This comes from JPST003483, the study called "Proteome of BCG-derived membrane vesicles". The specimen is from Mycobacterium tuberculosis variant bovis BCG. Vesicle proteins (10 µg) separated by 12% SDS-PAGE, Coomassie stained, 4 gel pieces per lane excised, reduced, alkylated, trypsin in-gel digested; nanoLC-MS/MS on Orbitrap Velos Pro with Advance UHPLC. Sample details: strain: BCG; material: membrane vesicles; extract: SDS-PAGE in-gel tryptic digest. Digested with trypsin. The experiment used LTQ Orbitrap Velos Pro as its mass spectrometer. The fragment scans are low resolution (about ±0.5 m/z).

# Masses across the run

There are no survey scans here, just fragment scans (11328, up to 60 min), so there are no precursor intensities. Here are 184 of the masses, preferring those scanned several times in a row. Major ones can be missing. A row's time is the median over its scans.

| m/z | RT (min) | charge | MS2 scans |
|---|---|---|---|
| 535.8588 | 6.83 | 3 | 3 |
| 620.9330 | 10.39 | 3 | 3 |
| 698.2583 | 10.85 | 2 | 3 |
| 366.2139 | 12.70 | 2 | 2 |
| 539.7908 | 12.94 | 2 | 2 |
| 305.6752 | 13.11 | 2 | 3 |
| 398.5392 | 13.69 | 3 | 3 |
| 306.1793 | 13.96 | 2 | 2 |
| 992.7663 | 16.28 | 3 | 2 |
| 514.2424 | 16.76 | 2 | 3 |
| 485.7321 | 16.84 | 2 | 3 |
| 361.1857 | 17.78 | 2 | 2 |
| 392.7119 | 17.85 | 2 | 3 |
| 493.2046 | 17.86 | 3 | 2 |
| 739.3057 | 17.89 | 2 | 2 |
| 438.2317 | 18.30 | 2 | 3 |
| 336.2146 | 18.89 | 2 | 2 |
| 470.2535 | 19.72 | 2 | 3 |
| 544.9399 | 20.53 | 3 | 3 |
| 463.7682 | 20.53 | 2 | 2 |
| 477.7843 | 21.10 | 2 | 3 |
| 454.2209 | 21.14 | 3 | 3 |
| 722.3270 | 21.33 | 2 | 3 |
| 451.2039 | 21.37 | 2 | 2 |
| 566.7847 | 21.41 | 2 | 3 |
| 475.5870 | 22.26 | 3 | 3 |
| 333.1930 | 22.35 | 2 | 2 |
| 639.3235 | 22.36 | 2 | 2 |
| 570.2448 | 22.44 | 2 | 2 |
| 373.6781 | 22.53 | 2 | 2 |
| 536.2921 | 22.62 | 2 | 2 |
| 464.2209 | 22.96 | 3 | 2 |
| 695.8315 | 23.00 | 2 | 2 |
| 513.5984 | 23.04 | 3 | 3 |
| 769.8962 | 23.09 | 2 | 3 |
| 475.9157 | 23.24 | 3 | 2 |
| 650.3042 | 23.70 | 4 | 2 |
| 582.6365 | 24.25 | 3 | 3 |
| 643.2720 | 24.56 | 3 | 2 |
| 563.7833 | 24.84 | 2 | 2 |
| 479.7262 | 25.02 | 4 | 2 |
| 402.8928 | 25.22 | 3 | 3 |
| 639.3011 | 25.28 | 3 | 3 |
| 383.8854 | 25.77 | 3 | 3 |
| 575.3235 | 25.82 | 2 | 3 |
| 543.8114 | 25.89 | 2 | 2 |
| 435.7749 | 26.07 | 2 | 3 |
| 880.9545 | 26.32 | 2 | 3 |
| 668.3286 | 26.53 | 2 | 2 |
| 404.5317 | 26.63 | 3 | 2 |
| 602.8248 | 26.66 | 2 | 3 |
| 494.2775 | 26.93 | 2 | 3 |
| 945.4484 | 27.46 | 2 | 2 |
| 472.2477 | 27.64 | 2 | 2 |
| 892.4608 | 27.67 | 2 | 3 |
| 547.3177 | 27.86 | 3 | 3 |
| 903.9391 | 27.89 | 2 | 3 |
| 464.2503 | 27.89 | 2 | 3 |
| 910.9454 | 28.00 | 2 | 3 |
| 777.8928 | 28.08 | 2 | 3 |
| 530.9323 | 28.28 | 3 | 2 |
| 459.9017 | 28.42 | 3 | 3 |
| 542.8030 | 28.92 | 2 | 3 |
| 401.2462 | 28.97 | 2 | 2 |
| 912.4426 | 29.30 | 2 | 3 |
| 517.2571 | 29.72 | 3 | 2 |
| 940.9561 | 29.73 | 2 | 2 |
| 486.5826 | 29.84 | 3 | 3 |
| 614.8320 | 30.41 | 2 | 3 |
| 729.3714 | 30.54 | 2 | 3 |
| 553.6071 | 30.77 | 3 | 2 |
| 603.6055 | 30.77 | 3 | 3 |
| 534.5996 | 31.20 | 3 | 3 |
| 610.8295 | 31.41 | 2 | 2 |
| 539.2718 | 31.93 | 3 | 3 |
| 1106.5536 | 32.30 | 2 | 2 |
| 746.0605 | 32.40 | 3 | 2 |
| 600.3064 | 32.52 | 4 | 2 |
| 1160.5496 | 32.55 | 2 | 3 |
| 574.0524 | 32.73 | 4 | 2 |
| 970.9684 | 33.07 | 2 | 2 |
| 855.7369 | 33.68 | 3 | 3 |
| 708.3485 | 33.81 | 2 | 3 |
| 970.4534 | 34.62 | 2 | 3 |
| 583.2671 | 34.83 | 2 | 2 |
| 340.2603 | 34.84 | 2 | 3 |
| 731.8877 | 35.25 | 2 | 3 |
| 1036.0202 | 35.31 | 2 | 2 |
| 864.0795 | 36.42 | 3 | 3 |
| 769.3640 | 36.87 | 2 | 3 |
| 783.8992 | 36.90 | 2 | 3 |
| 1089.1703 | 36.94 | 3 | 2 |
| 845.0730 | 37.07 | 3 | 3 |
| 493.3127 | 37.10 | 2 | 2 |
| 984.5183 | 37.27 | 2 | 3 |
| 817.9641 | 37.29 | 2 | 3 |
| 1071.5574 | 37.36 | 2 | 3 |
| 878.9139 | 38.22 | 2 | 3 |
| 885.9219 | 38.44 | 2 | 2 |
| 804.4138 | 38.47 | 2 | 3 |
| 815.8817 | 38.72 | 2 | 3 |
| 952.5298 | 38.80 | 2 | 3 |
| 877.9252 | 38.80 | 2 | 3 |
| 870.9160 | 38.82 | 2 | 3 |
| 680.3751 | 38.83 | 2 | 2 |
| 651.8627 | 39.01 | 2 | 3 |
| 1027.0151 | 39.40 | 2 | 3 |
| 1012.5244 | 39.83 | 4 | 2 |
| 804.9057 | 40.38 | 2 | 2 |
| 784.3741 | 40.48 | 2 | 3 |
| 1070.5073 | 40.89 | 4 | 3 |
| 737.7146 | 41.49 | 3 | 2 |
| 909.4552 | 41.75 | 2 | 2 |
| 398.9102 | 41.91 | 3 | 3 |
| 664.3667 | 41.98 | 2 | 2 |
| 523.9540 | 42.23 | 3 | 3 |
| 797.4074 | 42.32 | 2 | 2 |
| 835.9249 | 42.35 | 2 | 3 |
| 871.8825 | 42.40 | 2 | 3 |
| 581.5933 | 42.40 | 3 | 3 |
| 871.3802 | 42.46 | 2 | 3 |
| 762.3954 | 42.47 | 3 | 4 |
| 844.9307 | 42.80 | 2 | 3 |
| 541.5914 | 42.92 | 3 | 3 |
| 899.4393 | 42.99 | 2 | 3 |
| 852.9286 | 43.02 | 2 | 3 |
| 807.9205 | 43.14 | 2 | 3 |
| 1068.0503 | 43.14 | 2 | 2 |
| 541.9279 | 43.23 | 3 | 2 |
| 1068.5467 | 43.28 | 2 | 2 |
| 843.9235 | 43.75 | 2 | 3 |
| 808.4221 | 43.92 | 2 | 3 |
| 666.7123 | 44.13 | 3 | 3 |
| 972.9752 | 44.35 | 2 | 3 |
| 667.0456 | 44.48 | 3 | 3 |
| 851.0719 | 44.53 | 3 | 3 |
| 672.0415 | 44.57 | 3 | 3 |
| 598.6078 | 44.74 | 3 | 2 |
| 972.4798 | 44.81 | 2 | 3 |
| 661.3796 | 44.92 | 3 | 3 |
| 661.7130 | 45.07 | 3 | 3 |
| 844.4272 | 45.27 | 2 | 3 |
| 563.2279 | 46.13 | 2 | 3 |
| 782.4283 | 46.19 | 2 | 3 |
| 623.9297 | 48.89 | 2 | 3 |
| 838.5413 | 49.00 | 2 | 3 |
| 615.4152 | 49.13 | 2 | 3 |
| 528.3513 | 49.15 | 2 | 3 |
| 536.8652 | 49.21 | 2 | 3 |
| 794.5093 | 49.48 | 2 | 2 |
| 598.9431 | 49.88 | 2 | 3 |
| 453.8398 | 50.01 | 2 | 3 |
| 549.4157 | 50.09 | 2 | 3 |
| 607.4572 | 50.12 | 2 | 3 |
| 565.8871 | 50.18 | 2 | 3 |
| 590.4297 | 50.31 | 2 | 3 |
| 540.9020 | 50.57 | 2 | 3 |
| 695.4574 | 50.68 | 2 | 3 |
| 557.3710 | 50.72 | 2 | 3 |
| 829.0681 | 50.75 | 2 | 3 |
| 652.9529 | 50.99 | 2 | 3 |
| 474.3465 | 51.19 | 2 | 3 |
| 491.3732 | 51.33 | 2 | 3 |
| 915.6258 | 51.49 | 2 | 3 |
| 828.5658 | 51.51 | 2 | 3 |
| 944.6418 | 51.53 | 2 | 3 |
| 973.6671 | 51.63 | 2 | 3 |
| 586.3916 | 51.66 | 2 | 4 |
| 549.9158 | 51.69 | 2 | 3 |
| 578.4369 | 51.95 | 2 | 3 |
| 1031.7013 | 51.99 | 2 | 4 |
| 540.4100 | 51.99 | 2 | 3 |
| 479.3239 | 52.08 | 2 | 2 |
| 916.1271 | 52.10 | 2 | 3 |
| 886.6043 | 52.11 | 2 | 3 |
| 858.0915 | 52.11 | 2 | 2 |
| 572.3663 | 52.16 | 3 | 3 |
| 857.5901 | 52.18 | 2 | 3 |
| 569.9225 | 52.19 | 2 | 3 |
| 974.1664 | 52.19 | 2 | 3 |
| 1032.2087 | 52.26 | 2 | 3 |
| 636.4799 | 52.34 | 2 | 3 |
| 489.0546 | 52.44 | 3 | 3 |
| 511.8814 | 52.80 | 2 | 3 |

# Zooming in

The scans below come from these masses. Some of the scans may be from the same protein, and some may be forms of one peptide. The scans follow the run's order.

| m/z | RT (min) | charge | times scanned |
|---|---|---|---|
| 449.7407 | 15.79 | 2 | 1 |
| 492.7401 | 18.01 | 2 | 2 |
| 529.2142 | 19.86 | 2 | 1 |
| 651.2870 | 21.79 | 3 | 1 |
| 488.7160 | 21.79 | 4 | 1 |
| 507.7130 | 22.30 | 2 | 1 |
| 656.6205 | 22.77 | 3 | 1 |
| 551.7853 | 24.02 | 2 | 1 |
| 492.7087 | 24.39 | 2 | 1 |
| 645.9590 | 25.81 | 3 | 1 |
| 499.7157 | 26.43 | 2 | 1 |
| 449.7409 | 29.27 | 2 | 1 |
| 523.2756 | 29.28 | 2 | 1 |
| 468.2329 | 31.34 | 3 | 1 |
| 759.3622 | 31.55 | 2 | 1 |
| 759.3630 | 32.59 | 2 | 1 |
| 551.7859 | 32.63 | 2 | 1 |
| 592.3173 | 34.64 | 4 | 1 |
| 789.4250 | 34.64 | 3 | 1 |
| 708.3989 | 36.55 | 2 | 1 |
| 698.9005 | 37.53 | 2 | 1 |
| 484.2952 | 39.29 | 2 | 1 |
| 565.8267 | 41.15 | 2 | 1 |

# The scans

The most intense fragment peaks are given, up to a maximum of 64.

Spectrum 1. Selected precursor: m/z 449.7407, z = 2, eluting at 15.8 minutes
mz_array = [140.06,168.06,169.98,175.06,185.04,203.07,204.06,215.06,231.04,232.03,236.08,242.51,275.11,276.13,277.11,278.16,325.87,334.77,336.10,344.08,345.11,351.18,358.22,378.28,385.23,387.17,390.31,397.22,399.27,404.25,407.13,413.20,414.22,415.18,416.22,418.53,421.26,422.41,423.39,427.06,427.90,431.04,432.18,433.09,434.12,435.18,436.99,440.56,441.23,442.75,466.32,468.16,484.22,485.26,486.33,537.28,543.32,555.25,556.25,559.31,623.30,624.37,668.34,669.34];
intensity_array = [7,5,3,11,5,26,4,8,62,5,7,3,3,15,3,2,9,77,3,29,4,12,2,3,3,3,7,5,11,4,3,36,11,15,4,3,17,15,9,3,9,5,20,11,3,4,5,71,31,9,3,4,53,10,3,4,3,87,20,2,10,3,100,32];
Assignment: TELAAHTR (high)
Source protein: Bacterioferritin BfrA (bfr, P9WPQ9)
Ions assigned: y1 (175.06); a2 (203.07); b2 (231.04); y2 (276.13); y6^2 (334.77); b3 (344.08); a4 (387.17); b4-H2O (397.22); y7^2 (399.27); y3 (413.20); y3 iso1 (414.22); b4 (415.18); b4 iso1 (416.22); precursor-H2O^2 (440.56); b5-H2O (468.16); y4 (484.22); y4 iso1 (485.26); y5-H2O (537.28); y5 (555.25); y5 iso1 (556.25); b6 (623.30); b6 iso1 (624.37); y6 (668.34); y6 iso1 (669.34)

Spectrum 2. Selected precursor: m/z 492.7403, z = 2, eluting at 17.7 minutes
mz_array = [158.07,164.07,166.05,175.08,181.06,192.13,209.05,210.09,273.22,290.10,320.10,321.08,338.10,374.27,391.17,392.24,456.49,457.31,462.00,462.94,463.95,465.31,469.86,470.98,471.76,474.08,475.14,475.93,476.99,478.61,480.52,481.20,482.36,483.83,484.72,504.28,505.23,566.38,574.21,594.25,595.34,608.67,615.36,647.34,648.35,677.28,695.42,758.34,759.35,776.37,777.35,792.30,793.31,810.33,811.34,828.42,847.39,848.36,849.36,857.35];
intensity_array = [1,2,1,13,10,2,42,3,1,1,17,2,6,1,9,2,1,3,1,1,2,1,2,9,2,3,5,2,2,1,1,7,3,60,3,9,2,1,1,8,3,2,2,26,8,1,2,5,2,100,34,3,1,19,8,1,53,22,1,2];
Assignment: HAEE[Methyl]ITDR (fairly high)
Source protein: Bacterioferritin BfrA (bfr, P9WPQ9)
Ions assigned: y1 (175.08); a2 (181.06); b2 (209.05); b3-H2O (320.10); b3 (338.10); y3 (391.17); y3 iso1 (392.24); b4 (481.20); precursor-H2O^2 (483.83); y4 (504.28); y4 iso1 (505.23); b5 (594.25); b5 iso1 (595.34); y5 (647.34); y5 iso1 (648.35); b6 (695.42); y6-H2O (758.34); y6 (776.37); y6 iso1 (777.35); b7-H2O (792.30); b7-H2O iso1 (793.31); b7 (810.33); b7 iso1 (811.34); y7 (847.39); y7 iso1 (848.36)

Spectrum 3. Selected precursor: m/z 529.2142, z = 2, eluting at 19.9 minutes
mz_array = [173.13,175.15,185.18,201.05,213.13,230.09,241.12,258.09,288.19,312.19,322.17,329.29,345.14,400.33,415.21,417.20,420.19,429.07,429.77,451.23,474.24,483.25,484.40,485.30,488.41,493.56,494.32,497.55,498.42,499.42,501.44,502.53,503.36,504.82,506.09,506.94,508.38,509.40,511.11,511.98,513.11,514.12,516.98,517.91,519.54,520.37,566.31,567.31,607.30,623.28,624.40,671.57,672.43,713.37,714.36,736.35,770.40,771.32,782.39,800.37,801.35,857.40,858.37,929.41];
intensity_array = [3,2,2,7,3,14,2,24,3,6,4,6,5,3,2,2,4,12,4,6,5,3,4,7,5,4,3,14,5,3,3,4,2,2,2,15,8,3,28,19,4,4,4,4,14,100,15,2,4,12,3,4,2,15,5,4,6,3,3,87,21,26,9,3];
Assignment: [Carbamidomethyl]-AESFDEM[Oxidation]R (low) / AE[Carbamidomethyl]SFDEM[Oxidation]R (very low)
Source protein: Bacterioferritin BfrA (bfr, P9WPQ9), if the peptide is right
Ions assigned (first sequence): y1 (175.15); a2 (230.09); b2 (258.09); y2 (322.17); b3 (345.14); y3 (451.23); b4-H2O (474.24); precursor-H2O^2 (520.37); y4 (566.31); y4 iso1 (567.31); b5 (607.30); y5 (713.37); y5 iso1 (714.36); b6 (736.35); y6-H2O (782.39); y6 (800.37); y6 iso1 (801.35); y7 (929.41)

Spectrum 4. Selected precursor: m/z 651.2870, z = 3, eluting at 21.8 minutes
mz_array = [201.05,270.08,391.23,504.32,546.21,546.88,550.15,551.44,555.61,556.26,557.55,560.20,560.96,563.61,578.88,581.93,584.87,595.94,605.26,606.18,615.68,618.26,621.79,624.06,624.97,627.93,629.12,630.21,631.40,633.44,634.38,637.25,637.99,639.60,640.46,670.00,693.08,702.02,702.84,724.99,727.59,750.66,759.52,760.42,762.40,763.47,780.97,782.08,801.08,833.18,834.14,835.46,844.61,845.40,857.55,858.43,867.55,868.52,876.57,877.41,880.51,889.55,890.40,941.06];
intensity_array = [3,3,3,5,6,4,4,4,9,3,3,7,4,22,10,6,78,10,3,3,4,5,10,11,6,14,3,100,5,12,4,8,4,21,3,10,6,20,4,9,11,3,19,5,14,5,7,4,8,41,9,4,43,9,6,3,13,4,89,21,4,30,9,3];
Assignment: AESFDEM[Oxidation]RHAEEITDR (high)
Source protein: Bacterioferritin BfrA (bfr, P9WPQ9)
Ions assigned: b2 (201.05); y3 (391.23); y4 (504.32); b5 (550.15); y14^3 (584.87); b10^2 (595.94); y15^3 (627.93); y5 (633.44); y5 iso1 (634.38); y11^2 (702.02); b12^2 (724.99); y12^2 (759.52); y6 (762.40); y6 iso1 (763.47); y13^2 (833.18); y14-H2O^2 (867.55); y14^2 (876.57); b15^2 (889.55); y15^2 (941.06)

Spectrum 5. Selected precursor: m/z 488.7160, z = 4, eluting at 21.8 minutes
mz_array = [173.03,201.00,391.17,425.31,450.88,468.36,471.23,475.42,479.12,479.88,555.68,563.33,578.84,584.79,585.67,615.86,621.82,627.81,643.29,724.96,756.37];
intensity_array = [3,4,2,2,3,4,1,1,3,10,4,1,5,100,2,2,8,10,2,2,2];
Same neutral mass as scan 4, in a different charge state and at about the same time. The peaks in common include scan 4's b2, y14^3 and y15^3.
Assignment: AESFDEM[Oxidation]RHAEEITDR (high)
Source protein: Bacterioferritin BfrA (bfr, P9WPQ9)
Ions assigned: a2 (173.03); b2 (201.00); y11^3 (468.36); y14^3 (584.79); y15-H2O^3 (621.82); y15^3 (627.81)

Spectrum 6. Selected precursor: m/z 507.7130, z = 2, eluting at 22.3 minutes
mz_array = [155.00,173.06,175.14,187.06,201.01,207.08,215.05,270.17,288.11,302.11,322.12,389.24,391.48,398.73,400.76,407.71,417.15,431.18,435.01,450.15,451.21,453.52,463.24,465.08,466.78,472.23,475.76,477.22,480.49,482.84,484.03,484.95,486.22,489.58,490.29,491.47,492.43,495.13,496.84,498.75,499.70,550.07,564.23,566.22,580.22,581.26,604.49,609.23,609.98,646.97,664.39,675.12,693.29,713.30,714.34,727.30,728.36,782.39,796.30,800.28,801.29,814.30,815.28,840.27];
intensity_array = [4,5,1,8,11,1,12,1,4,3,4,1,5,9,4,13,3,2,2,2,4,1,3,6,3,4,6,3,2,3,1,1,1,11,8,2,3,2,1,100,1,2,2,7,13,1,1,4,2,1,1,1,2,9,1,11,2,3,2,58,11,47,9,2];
Against scan 4, the neutral mass is about 937.43 Da lighter. Recurring here: that scan's b2 and b5. Shifted by that mass, divided by the ion's charge: scan 4's y14^2 to 407.71 (y6^2 here), y15^2 to 472.23 (y7^2 here).
Assignment: AESFDE[Methyl]M[Oxidation]R (medium) / AESFD[Methyl]EM[Oxidation]R (very low)
Source protein: Bacterioferritin BfrA (bfr, P9WPQ9)
Ions assigned (first sequence): a2 (173.06); b2 (201.01); b3 (288.11); y2 (322.12); y6-H2O^2 (398.73); y6^2 (407.71); b4-H2O (417.15); y3 (465.08); y7^2 (472.23); precursor-H2O^2 (498.75); b5 (550.07); y4 (580.22); y4 iso1 (581.26); y5 (727.30); y5 iso1 (728.36); y6 (814.30); y6 iso1 (815.28)

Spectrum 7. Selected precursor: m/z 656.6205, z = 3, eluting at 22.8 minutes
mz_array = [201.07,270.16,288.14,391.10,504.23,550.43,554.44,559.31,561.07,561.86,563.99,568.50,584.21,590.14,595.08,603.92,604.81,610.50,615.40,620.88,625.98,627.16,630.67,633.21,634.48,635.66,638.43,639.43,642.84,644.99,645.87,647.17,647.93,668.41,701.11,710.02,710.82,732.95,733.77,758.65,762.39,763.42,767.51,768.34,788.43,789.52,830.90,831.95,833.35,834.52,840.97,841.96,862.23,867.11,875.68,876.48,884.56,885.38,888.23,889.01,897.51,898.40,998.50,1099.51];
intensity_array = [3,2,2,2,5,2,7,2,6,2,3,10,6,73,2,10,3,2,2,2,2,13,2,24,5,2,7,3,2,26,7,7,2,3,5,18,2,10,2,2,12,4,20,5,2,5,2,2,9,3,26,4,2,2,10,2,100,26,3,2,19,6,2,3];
Compared with scan 4, this peptide measures about 16.00 Da heavier. Recurring here: scan 4's b2, y3, y4, y5 and y6. Moved by the same mass, divided by the ion's charge: that scan's b10^2 to 603.92, b12^2 to 732.95, b15^2 to 897.51, y11^2 to 710.02, y12^2 to 767.51.
Assignment: AESFDEM[Dioxidation]RHAEEITDR (fairly high)
Source protein: Bacterioferritin BfrA (bfr, P9WPQ9)
Ions assigned: b2 (201.07); b3-H2O (270.16); y3 (391.10); y4 (504.23); y9^2 (563.99); b9^2 (568.50); y14^3 (590.14); b10^2 (603.92); y15-H2O^3 (627.16); y5 (633.21); y10^2 (644.99); b11^2 (668.41); y11^2 (710.02); b12^2 (732.95); y6 (762.39); y6 iso1 (763.42); y12^2 (767.51); b13^2 (789.52); y7 (833.35); y7 iso1 (834.52); y13^2 (840.97); y14-H2O^2 or y14-NH3^2 (875.68); y14^2 (884.56); b15^2 (897.51)

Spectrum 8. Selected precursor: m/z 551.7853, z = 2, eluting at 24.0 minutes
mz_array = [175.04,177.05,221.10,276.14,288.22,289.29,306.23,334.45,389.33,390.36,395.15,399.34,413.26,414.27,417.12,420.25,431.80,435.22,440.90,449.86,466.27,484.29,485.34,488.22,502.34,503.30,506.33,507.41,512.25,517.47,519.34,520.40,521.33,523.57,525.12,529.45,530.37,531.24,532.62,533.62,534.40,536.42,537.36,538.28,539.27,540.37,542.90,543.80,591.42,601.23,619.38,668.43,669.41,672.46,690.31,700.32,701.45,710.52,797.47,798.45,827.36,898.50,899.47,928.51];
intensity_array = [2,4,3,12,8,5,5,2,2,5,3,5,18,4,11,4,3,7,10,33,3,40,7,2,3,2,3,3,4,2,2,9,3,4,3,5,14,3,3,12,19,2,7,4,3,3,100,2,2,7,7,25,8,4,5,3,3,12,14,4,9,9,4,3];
Compared with scan 1, this peptide measures about 204.09 Da heavier. The peaks in common include that scan's y2, y3, y4 and y6. Shifted by that mass: scan 1's b2 to 435.22 (b4 here), b4 to 619.38 (b6 here), b6 to 827.36 (b8 here).
Assignment: GFTELAAHTR (high)
Source protein: Bacterioferritin BfrA (bfr, P9WPQ9)
Ions assigned: a2 (177.05); y2 (276.14); b3-H2O (288.22); b3 (306.23); y3 (413.26); y3 iso1 (414.27); b4-H2O (417.12); b4 (435.22); y8-H2O^2 (440.90); y8^2 (449.86); y4-H2O (466.27); y4 (484.29); y4 iso1 (485.34); b5-H2O (530.37); b5-H2O iso1 (531.24); y5-H2O (537.36); precursor-H2O^2 (542.90); b6 (619.38); y6 (668.43); y6 iso1 (669.41); b7-H2O (672.46); b7 (690.31); y7 (797.47); y7 iso1 (798.45); b8 (827.36); y8 (898.50); y8 iso1 (899.47); b9 (928.51)

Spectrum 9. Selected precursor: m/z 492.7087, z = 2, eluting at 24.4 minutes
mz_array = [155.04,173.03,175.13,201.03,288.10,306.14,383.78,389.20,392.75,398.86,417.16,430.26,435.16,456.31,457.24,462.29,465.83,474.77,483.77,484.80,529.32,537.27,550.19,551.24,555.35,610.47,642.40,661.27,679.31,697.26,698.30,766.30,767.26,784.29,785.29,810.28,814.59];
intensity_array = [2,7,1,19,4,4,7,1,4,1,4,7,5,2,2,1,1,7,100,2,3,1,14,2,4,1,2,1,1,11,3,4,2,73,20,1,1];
Assignment: AESFDEMR (high)
Source protein: Bacterioferritin BfrA (bfr, P9WPQ9)
Ions assigned: a2 (173.03); y1 (175.13); b2 (201.03); y2 (306.14); y6-H2O^2 (383.78); y6^2 (392.75); precursor-H2O^2 (483.77); y4 or b5 (550.19); y5 (697.26); y5 iso1 (698.30); y6-H2O (766.30); y6 (784.29); y6 iso1 (785.29); b7 (810.28)

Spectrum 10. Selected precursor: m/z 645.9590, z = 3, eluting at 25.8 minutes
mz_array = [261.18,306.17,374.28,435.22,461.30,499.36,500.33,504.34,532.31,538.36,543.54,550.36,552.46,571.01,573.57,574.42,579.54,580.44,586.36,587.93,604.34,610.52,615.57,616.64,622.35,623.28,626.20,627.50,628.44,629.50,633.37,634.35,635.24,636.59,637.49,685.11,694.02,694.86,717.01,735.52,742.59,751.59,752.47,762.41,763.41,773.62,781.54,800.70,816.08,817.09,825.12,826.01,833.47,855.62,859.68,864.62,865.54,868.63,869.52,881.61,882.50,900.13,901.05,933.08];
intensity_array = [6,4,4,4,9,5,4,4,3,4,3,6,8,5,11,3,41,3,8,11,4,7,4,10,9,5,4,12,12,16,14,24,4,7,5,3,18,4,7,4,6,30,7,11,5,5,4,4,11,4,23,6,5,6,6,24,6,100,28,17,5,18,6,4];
Against scan 4, this peptide measures about 15.98 Da lighter. Shared peaks include scan 4's y4, y5 and y6. Shifted by that mass, divided by the ion's charge: scan 4's b10^2 to 587.93, b15^2 to 881.61, y11^2 to 694.02, y12^2 to 751.59, y13^2 to 825.12.
Assignment: AESFDEMRHAEEITDR (high)
Source protein: Bacterioferritin BfrA (bfr, P9WPQ9)
Ions assigned: b4 (435.22); y4 (504.34); b9^2 (552.46); y14^3 (579.54); b10^2 (587.93); y15^3 (622.35); y10^2 (629.50); y5 (633.37); y11^2 (694.02); y12^2 (751.59); y6 (762.41); y6 iso1 (763.41); y13^2 (825.12); y7 (833.47); y14^2 (868.63); b15^2 (881.61); y15^2 (933.08)

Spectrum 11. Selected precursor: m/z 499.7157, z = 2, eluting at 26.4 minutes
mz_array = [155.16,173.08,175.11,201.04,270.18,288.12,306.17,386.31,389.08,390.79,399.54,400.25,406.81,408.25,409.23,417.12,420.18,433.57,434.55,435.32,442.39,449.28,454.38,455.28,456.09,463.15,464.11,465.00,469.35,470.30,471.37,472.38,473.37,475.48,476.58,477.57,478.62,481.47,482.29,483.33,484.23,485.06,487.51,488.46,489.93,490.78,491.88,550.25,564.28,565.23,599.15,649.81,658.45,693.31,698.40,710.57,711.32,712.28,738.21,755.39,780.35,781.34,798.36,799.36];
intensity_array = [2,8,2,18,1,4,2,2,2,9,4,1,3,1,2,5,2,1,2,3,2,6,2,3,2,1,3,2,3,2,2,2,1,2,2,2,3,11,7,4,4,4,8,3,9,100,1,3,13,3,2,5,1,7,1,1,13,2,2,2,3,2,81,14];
Against scan 9, this peptide measures about 14.01 Da heavier. Shared peaks include that scan's b2, y1 and y2. Shifted by that mass: scan 9's y5 to 711.32, y6 to 798.36.
Assignment: AESFDE[Methyl]MR (fairly high)
Source protein: Bacterioferritin BfrA (bfr, P9WPQ9)
Ions assigned: a2 (173.08); y1 (175.11); b2 (201.04); y2 (306.17); y6-H2O^2 (390.79); b4-H2O (417.12); b4 (435.32); y3 (449.28); precursor-H2O^2 (490.78); b5 (550.25); y4 (564.28); y4 iso1 (565.23); y5 (711.32); y5 iso1 (712.28); y6-H2O (780.35); y6 (798.36); y6 iso1 (799.36)

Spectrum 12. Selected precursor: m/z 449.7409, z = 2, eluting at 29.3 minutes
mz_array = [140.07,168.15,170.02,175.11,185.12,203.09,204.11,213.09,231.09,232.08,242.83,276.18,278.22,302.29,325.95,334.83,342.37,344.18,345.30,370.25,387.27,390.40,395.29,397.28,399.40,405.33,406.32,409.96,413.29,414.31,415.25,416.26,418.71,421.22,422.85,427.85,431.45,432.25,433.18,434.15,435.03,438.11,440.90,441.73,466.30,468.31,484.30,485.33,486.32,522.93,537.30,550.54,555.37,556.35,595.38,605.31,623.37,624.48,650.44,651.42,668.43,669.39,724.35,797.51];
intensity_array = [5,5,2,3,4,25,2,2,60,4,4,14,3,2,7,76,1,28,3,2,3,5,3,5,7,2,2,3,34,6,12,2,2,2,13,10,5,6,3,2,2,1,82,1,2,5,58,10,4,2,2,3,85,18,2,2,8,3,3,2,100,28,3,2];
The same precursor as scan 1, but 13 min later. Shared peaks include that scan's y1, y2, y3, y4, y5, y6, y6^2 and y7^2.
Assignment: TELAAHTR (high)
Source protein: Bacterioferritin BfrA (bfr, P9WPQ9)
Ions assigned: y1 (175.11); a2 (203.09); b2-H2O (213.09); b2 (231.09); y2 (276.18); y5^2 (278.22); y6^2 (334.83); b3 (344.18); a4 (387.27); y3-H2O (395.29); b4-H2O (397.28); y7^2 (399.40); y3 (413.29); y3 iso1 (414.31); b4 (415.25); b4 iso1 (416.26); precursor-H2O^2 (440.90); y4-H2O (466.30); b5-H2O (468.31); y4 (484.30); y4 iso1 (485.33); b5 (486.32); y5 (555.37); y5 iso1 (556.35); a6 (595.38); b6-H2O (605.31); b6 (623.37); b6 iso1 (624.48); y6-H2O (650.44); y6 (668.43); y6 iso1 (669.39); b7 (724.35)

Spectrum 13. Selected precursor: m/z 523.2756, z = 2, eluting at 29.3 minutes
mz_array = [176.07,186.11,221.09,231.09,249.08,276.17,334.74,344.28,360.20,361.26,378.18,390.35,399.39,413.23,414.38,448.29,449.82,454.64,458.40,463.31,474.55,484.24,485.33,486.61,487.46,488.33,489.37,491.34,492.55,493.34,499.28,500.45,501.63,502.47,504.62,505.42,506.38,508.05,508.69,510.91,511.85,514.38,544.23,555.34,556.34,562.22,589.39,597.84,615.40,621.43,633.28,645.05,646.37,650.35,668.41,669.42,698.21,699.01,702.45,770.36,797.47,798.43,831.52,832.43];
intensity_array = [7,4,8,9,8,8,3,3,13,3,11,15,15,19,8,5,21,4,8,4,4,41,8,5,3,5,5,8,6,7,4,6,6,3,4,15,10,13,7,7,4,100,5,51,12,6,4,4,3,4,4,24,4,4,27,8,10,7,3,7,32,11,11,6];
Relative to scan 8, the neutral mass is about 57.02 Da lighter. Shared peaks include scan 8's y2, y3, y4, y6, y7 and y8^2. Moved by the same mass: that scan's b3 to 249.08 (b2 here), b4 to 378.18 (b3 here), b6 to 562.22 (b5 here), b7 to 633.28 (b6 here), b8 to 770.36 (b7 here).
Assignment: FTELAAHTR (high)
Source protein: Bacterioferritin BfrA (bfr, P9WPQ9)
Ions assigned: a2 (221.09); b2-H2O (231.09); b2 (249.08); y2 (276.17); y6^2 (334.74); b3-H2O (360.20); b3-H2O iso1 (361.26); b3 (378.18); y7-H2O^2 (390.35); y7^2 (399.39); y3 (413.23); y8^2 (449.82); a4 (463.31); y4 (484.24); y4 iso1 (485.33); b4 (491.34); precursor-H2O^2 (514.38); b5-H2O (544.23); y5 (555.34); y5 iso1 (556.34); b5 (562.22); b6-H2O (615.40); b6 (633.28); y6-H2O (650.35); y6 (668.41); y6 iso1 (669.42); b7 (770.36); y7 (797.47); y7 iso1 (798.43)

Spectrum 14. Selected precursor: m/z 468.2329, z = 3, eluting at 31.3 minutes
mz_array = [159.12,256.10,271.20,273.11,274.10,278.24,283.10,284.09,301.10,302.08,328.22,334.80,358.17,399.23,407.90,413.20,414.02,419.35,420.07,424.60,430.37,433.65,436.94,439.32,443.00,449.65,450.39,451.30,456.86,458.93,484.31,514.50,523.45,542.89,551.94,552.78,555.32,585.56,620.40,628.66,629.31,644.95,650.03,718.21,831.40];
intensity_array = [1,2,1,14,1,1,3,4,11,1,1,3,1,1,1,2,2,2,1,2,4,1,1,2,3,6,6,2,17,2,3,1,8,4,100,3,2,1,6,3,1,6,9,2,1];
Compared with scan 8, the neutral mass is about 300.12 Da heavier. Recurring here: scan 8's y3, y4 and y8^2.
Assignment: NWGFTELAAHTR (high)
Source protein: Bacterioferritin BfrA (bfr, P9WPQ9)
Ions assigned: a2 (273.11); b2-H2O (283.10); b2-NH3 (284.09); b2 (301.10); y6^2 (334.80); y3 (413.20); y11^3 (430.37); y8^2 (449.65); y4 (484.31); y9^2 (523.45); y10-H2O^2 (542.89); y10^2 (551.94); y5 (555.32); y11^2 (644.95)

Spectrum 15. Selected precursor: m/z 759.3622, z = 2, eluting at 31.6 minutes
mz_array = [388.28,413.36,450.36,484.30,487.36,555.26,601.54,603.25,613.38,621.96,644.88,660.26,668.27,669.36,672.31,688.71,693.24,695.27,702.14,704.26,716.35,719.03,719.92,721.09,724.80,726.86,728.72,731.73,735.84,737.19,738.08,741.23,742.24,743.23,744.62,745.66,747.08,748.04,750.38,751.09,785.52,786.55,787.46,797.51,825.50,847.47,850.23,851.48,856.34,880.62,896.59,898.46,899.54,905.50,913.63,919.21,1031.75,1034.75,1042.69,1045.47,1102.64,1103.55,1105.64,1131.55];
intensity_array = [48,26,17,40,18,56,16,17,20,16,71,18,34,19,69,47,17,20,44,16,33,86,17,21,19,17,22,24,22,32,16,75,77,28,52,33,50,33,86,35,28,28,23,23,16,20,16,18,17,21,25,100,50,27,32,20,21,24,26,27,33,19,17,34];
Compared with scan 14, this peptide measures about 115.03 Da heavier. Recurring here: scan 14's y3, y4, y5 and y11^2.
Assignment: DNWGFTELAAHTR (high)
Source protein: Bacterioferritin BfrA (bfr, P9WPQ9)
Ions assigned: a3 (388.28); y3 (413.36); y4 (484.30); y5 (555.26); b5-NH3 (603.25); b11^2 (621.96); y11^2 (644.88); y6 (668.27); y6 iso1 (669.36); b12^2 (672.31); b6-NH3 (704.26); precursor-H2O^2 (750.38); y7 (797.51); b7 (850.23); y8 (898.46); y8 iso1 (899.54); y9 (1045.47); y10 (1102.64); y10 iso1 (1103.55)

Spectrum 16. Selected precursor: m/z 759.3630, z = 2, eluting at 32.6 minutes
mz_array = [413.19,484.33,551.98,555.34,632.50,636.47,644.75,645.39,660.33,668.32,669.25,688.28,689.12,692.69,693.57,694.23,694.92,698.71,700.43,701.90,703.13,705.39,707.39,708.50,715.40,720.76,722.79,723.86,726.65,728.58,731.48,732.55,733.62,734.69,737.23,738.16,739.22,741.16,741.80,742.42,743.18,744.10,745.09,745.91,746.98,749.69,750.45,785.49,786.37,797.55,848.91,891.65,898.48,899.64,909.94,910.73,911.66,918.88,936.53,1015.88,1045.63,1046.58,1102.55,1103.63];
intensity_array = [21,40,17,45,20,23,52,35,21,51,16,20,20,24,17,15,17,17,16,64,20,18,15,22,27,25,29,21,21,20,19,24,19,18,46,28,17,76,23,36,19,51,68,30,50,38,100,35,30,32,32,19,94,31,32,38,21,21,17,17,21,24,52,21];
The same precursor as scan 15. The peaks in common include scan 15's y4, y5, y6, y7, y8, y9, y10 and y11^2.
Assignment: DNWGFTELAAHTR (high)
Source protein: Bacterioferritin BfrA (bfr, P9WPQ9)
Ions assigned: y3 (413.19); y4 (484.33); y10^2 (551.98); y5 (555.34); y11^2 (644.75); y6 (668.32); y6 iso1 (669.25); y12^2 (701.90); precursor-H2O^2 (750.45); y7 (797.55); y8 (898.48); y8 iso1 (899.64); y9 (1045.63); y10 (1102.55); y10 iso1 (1103.63)

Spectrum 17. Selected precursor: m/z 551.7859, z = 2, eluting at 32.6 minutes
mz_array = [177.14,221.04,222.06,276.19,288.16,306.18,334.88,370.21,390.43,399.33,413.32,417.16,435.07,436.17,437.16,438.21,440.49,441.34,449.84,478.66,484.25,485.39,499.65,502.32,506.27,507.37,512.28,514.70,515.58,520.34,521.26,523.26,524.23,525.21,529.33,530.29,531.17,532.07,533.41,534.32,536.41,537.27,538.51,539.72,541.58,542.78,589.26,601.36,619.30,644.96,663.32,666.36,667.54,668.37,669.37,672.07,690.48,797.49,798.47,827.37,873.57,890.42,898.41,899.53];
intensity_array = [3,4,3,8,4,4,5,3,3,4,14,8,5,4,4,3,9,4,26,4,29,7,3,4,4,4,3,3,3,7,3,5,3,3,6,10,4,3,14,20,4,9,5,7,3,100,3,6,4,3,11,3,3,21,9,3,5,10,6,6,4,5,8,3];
Same precursor as scan 8, but 9 min later. Shared peaks include scan 8's b8, y2, y3, y4, y6, y7, y8 and y8^2.
Assignment: GFTELAAHTR (high)
Source protein: Bacterioferritin BfrA (bfr, P9WPQ9)
Ions assigned: a2 (177.14); y2 (276.19); b3-H2O (288.16); b3 (306.18); y3 (413.32); b4-H2O (417.16); y8^2 (449.84); y4 (484.25); y4 iso1 (485.39); b5-H2O (530.29); b5-H2O iso1 (531.17); y5-H2O (537.27); precursor-H2O^2 (542.78); b6-H2O (601.36); b6 (619.30); y6 (668.37); y6 iso1 (669.37); b7 (690.48); y7 (797.49); y7 iso1 (798.47); b8 (827.37); y8 (898.41); y8 iso1 (899.53)

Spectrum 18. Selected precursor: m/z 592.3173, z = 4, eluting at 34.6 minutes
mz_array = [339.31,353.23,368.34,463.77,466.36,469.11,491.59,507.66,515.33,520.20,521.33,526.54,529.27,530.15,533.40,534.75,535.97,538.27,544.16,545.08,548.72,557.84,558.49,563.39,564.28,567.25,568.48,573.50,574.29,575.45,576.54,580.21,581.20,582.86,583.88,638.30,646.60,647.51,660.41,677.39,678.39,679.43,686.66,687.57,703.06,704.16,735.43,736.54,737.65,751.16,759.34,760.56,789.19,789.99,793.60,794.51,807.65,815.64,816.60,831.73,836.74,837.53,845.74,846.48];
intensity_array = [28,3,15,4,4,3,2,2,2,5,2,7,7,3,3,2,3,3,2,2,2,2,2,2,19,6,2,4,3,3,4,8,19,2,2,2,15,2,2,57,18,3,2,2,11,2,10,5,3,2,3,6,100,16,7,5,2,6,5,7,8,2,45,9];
Assignment: HAEEITDRILLLDGLPNYQR (fairly high)
Source protein: Bacterioferritin BfrA (bfr, P9WPQ9)
Ions assigned: y5^2 (339.31); b15^3 (564.28); b10-NH3^2 or b10-H2O^2 (581.20); b11^2 (646.60); y5 (677.39); y5 iso1 (678.39); b12^2 (703.06); b14^2 (789.19); b15^2 (845.74)

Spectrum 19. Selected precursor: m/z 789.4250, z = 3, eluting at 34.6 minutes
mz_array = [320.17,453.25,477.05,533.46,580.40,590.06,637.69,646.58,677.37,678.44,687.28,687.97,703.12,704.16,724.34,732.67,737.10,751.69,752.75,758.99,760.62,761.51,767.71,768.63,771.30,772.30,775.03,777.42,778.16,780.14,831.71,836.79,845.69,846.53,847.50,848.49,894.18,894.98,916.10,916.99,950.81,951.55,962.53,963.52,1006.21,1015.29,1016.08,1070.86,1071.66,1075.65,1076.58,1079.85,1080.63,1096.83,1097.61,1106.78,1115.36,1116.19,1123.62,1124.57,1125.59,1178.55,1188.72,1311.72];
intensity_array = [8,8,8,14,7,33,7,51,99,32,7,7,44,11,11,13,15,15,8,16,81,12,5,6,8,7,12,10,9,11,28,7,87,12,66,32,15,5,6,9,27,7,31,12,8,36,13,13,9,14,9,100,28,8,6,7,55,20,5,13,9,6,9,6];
Same neutral mass as scan 18, in a different charge state and at about the same time. Recurring here: scan 18's b11^2, b12^2, b15^2 and y5.
Assignment: HAEEITDRILLLDGLPNYQR (high)
Source protein: Bacterioferritin BfrA (bfr, P9WPQ9)
Ions assigned: b3-H2O (320.17); b8^2 (477.05); b9^2 (533.46); b10^2 (590.06); b11^2 (646.58); y5 (677.37); y5 iso1 (678.44); b12^2 (703.12); b13-H2O^2 (751.69); b13^2 (760.62); b14-H2O^2 (780.14); b15^2 (845.69); y7 (847.50); y7 iso1 (848.49); y15^2 or b16^2 (894.18); y16^2 (950.81); y8 (962.53); y8 iso1 (963.52); y17-H2O^2 (1006.21); y17^2 (1015.29); y18-H2O^2 (1070.86); y9 (1075.65); y9 iso1 (1076.58); y18^2 (1079.85); b19^2 (1096.83); y19^2 (1115.36); b10 (1178.55); y10 (1188.72)

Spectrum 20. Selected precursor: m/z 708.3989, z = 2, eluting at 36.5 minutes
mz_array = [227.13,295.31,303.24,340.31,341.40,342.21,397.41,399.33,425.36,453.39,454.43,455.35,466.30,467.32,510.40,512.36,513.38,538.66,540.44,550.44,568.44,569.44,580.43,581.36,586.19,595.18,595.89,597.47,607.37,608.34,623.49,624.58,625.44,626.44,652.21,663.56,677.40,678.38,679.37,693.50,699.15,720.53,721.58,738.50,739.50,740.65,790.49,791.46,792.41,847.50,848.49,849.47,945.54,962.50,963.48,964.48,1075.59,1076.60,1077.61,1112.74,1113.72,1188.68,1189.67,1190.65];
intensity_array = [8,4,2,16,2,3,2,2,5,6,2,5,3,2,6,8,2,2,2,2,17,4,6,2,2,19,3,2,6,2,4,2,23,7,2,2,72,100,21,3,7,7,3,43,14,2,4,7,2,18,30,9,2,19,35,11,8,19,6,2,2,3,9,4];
Assignment: ILLLDGLPN[Deamidated]YQR (fairly high) / ILLLDGLPNYQ[Deamidated]R (very low)
Source protein: Bacterioferritin BfrA (bfr, P9WPQ9)
Ions assigned (first sequence): b2 (227.13); y2 (303.24); b3 (340.31); a4 (425.36); b4 (453.39); b4 iso1 (454.43); y3 (466.30); b5-H2O (550.44); b5 (568.44); b5 iso1 (569.44); y4 (581.36); y10^2 (595.18); b6-H2O (607.37); b6-H2O iso1 (608.34); b6 (625.44); b6 iso1 (626.44); y5 (678.38); y5 iso1 (679.37); b7-H2O (720.53); b7-H2O iso1 (721.58); b7 (738.50); b7 iso1 (739.50); y6 (791.46); y6 iso1 (792.41); y7 (848.49); y7 iso1 (849.47); y8-H2O (945.54); y8 (963.48); y8 iso1 (964.48); y9 (1076.60); y9 iso1 (1077.61); y10 (1189.67); y10 iso1 (1190.65)

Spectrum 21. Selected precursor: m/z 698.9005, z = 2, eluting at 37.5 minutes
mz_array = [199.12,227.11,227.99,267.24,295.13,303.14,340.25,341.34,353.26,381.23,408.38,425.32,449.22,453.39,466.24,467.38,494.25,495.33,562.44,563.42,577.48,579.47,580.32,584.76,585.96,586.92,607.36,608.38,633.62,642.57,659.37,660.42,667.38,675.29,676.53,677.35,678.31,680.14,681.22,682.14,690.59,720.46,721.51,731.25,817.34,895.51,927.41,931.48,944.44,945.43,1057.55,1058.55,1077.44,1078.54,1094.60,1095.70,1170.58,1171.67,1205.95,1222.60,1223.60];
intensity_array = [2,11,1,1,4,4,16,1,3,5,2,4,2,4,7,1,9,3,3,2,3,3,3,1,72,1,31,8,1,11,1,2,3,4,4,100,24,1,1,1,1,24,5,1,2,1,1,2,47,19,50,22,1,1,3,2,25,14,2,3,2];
Against scan 20, the neutral mass is about 19.00 Da lighter. Shared peaks include scan 20's b2, b3, b4, y2 and y3. Shifted by that mass, divided by the ion's charge: that scan's y8 to 944.44, y9 to 1057.55, y10 to 1170.58, y10^2 to 585.96.
Assignment: ILLLD[Dehydrated]GLPNYQR (fairly high)
Source protein: Bacterioferritin BfrA (bfr, P9WPQ9)
Ions assigned: a2 (199.12); b2 (227.11); y2 (303.14); b3 (340.25); a4 (425.32); b4 (453.39); y3 (466.24); y3 iso1 (467.38); a6 (579.47); y4 (580.32); y10^2 (585.96); b6 (607.36); b6 iso1 (608.38); y11^2 (642.57); y5-NH3 (660.42); y5 (677.35); y5 iso1 (678.31); b7 (720.46); b7 iso1 (721.51); b9 (931.48); y8 (944.44); y8 iso1 (945.43); y9 (1057.55); y9 iso1 (1058.55); b10 (1094.60); b10 iso1 (1095.70); y10 (1170.58); y10 iso1 (1171.67); b11 (1222.60); b11 iso1 (1223.60)

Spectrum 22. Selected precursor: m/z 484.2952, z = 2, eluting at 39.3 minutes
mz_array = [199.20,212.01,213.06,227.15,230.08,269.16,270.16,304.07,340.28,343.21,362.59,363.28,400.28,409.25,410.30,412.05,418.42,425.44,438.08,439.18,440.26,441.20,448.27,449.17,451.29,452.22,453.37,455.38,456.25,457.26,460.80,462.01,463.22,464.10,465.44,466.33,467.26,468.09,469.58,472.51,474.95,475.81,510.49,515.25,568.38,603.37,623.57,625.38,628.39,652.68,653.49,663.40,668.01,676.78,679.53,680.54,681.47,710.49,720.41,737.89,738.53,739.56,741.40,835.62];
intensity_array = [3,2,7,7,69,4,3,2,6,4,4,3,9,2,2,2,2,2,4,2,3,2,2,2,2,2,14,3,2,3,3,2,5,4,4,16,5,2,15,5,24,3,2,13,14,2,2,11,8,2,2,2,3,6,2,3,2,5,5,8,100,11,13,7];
Relative to scan 21, the neutral mass is about 429.21 Da lighter. The peaks in common include scan 21's b2, b3 and b4. Moved by the same mass: scan 21's y8 to 515.25 (y5 here), y9 to 628.39 (y6 here), y10 to 741.40 (y7 here).
Assignment: ILLLDGLPN (high)
Source protein: Bacterioferritin BfrA (bfr, P9WPQ9)
Ions assigned: a2 (199.20); y2-NH3 (213.06); b2 (227.15); y2 (230.08); b3 (340.28); y3 (343.21); y4 (400.28); b4 (453.37); y5 (515.25); b5 (568.38); b6 (625.38); y6 (628.39); a7 (710.49); b7-H2O (720.41); b7 (738.53); b7 iso1 (739.56); y7 (741.40); b8 (835.62)

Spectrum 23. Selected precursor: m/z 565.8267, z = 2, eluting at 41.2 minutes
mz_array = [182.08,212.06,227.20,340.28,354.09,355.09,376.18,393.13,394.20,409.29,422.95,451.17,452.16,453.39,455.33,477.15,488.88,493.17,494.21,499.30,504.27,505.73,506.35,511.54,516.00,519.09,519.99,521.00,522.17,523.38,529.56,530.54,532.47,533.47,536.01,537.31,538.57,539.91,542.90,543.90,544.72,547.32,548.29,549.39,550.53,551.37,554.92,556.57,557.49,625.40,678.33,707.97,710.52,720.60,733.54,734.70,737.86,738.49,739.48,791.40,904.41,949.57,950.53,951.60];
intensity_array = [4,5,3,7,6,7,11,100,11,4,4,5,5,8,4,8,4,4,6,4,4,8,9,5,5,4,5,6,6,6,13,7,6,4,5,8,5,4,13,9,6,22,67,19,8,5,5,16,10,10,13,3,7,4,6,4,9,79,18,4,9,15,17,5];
Compared with scan 22, this peptide measures about 163.06 Da heavier. Shared peaks include scan 22's b2, b3, b4, b6 and b7. Moved by the same mass: that scan's y2 to 393.13 (y3 here), y3 to 506.35 (y4 here), y5 to 678.33 (y6 here), y6 to 791.40 (y7 here), y7 to 904.41 (y8 here).
Assignment: ILLLDGLPNY (high)
Source protein: Bacterioferritin BfrA (bfr, P9WPQ9)
Ions assigned: y1 (182.08); b2 (227.20); b3 (340.28); y3-NH3 (376.18); y3 (393.13); y3 iso1 (394.20); b4 (453.39); y4 (506.35); b6 (625.40); y6 (678.33); a7 (710.52); b7 (738.49); b7 iso1 (739.48); y7 (791.40); y8 (904.41); b9 (949.57)

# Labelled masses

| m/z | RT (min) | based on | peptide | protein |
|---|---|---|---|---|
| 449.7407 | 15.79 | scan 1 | TELAAHTR | bfr |
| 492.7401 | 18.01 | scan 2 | HAEE[Methyl]ITDR | bfr |
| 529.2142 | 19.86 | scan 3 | [Carbamidomethyl]-AESFDEM[Oxidation]R (uncertain) | bfr, if the peptide is right |
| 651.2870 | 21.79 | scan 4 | AESFDEM[Oxidation]RHAEEITDR | bfr |
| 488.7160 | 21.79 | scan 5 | AESFDEM[Oxidation]RHAEEITDR | bfr |
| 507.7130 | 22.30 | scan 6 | AESFDE[Methyl]M[Oxidation]R (site uncertain) | bfr |
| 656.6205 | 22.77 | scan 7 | AESFDEM[Dioxidation]RHAEEITDR | bfr |
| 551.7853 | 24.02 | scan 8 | GFTELAAHTR | bfr |
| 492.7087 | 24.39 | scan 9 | AESFDEMR | bfr |
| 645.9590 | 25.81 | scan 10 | AESFDEMRHAEEITDR | bfr |
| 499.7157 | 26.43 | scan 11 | AESFDE[Methyl]MR | bfr |
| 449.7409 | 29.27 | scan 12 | TELAAHTR | bfr |
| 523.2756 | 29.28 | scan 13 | FTELAAHTR | bfr |
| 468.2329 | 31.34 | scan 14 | NWGFTELAAHTR | bfr |
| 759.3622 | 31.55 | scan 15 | DNWGFTELAAHTR | bfr |
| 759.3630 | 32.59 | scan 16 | DNWGFTELAAHTR | bfr |
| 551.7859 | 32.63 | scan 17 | GFTELAAHTR | bfr |
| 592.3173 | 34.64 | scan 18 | HAEEITDRILLLDGLPNYQR | bfr |
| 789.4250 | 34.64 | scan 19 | HAEEITDRILLLDGLPNYQR | bfr |
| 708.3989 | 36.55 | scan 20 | ILLLDGLPN[Deamidated]YQR (site uncertain) | bfr |
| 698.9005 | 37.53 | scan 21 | ILLLD[Dehydrated]GLPNYQR | bfr |
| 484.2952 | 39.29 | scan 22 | ILLLDGLPN | bfr |
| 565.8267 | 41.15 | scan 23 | ILLLDGLPNY | bfr |

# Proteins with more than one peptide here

- Scans 1, 2, 4, 5, 6, 7, 8, 9, 10, 11, 12, 13, 14, 15, 16, 17, 18, 19, 20, 21, 22 and 23: 12 peptides of Bacterioferritin BfrA (bfr, P9WPQ9). These scans cover residues 33-73 of its 159 residues. Scan 3 may belong here too.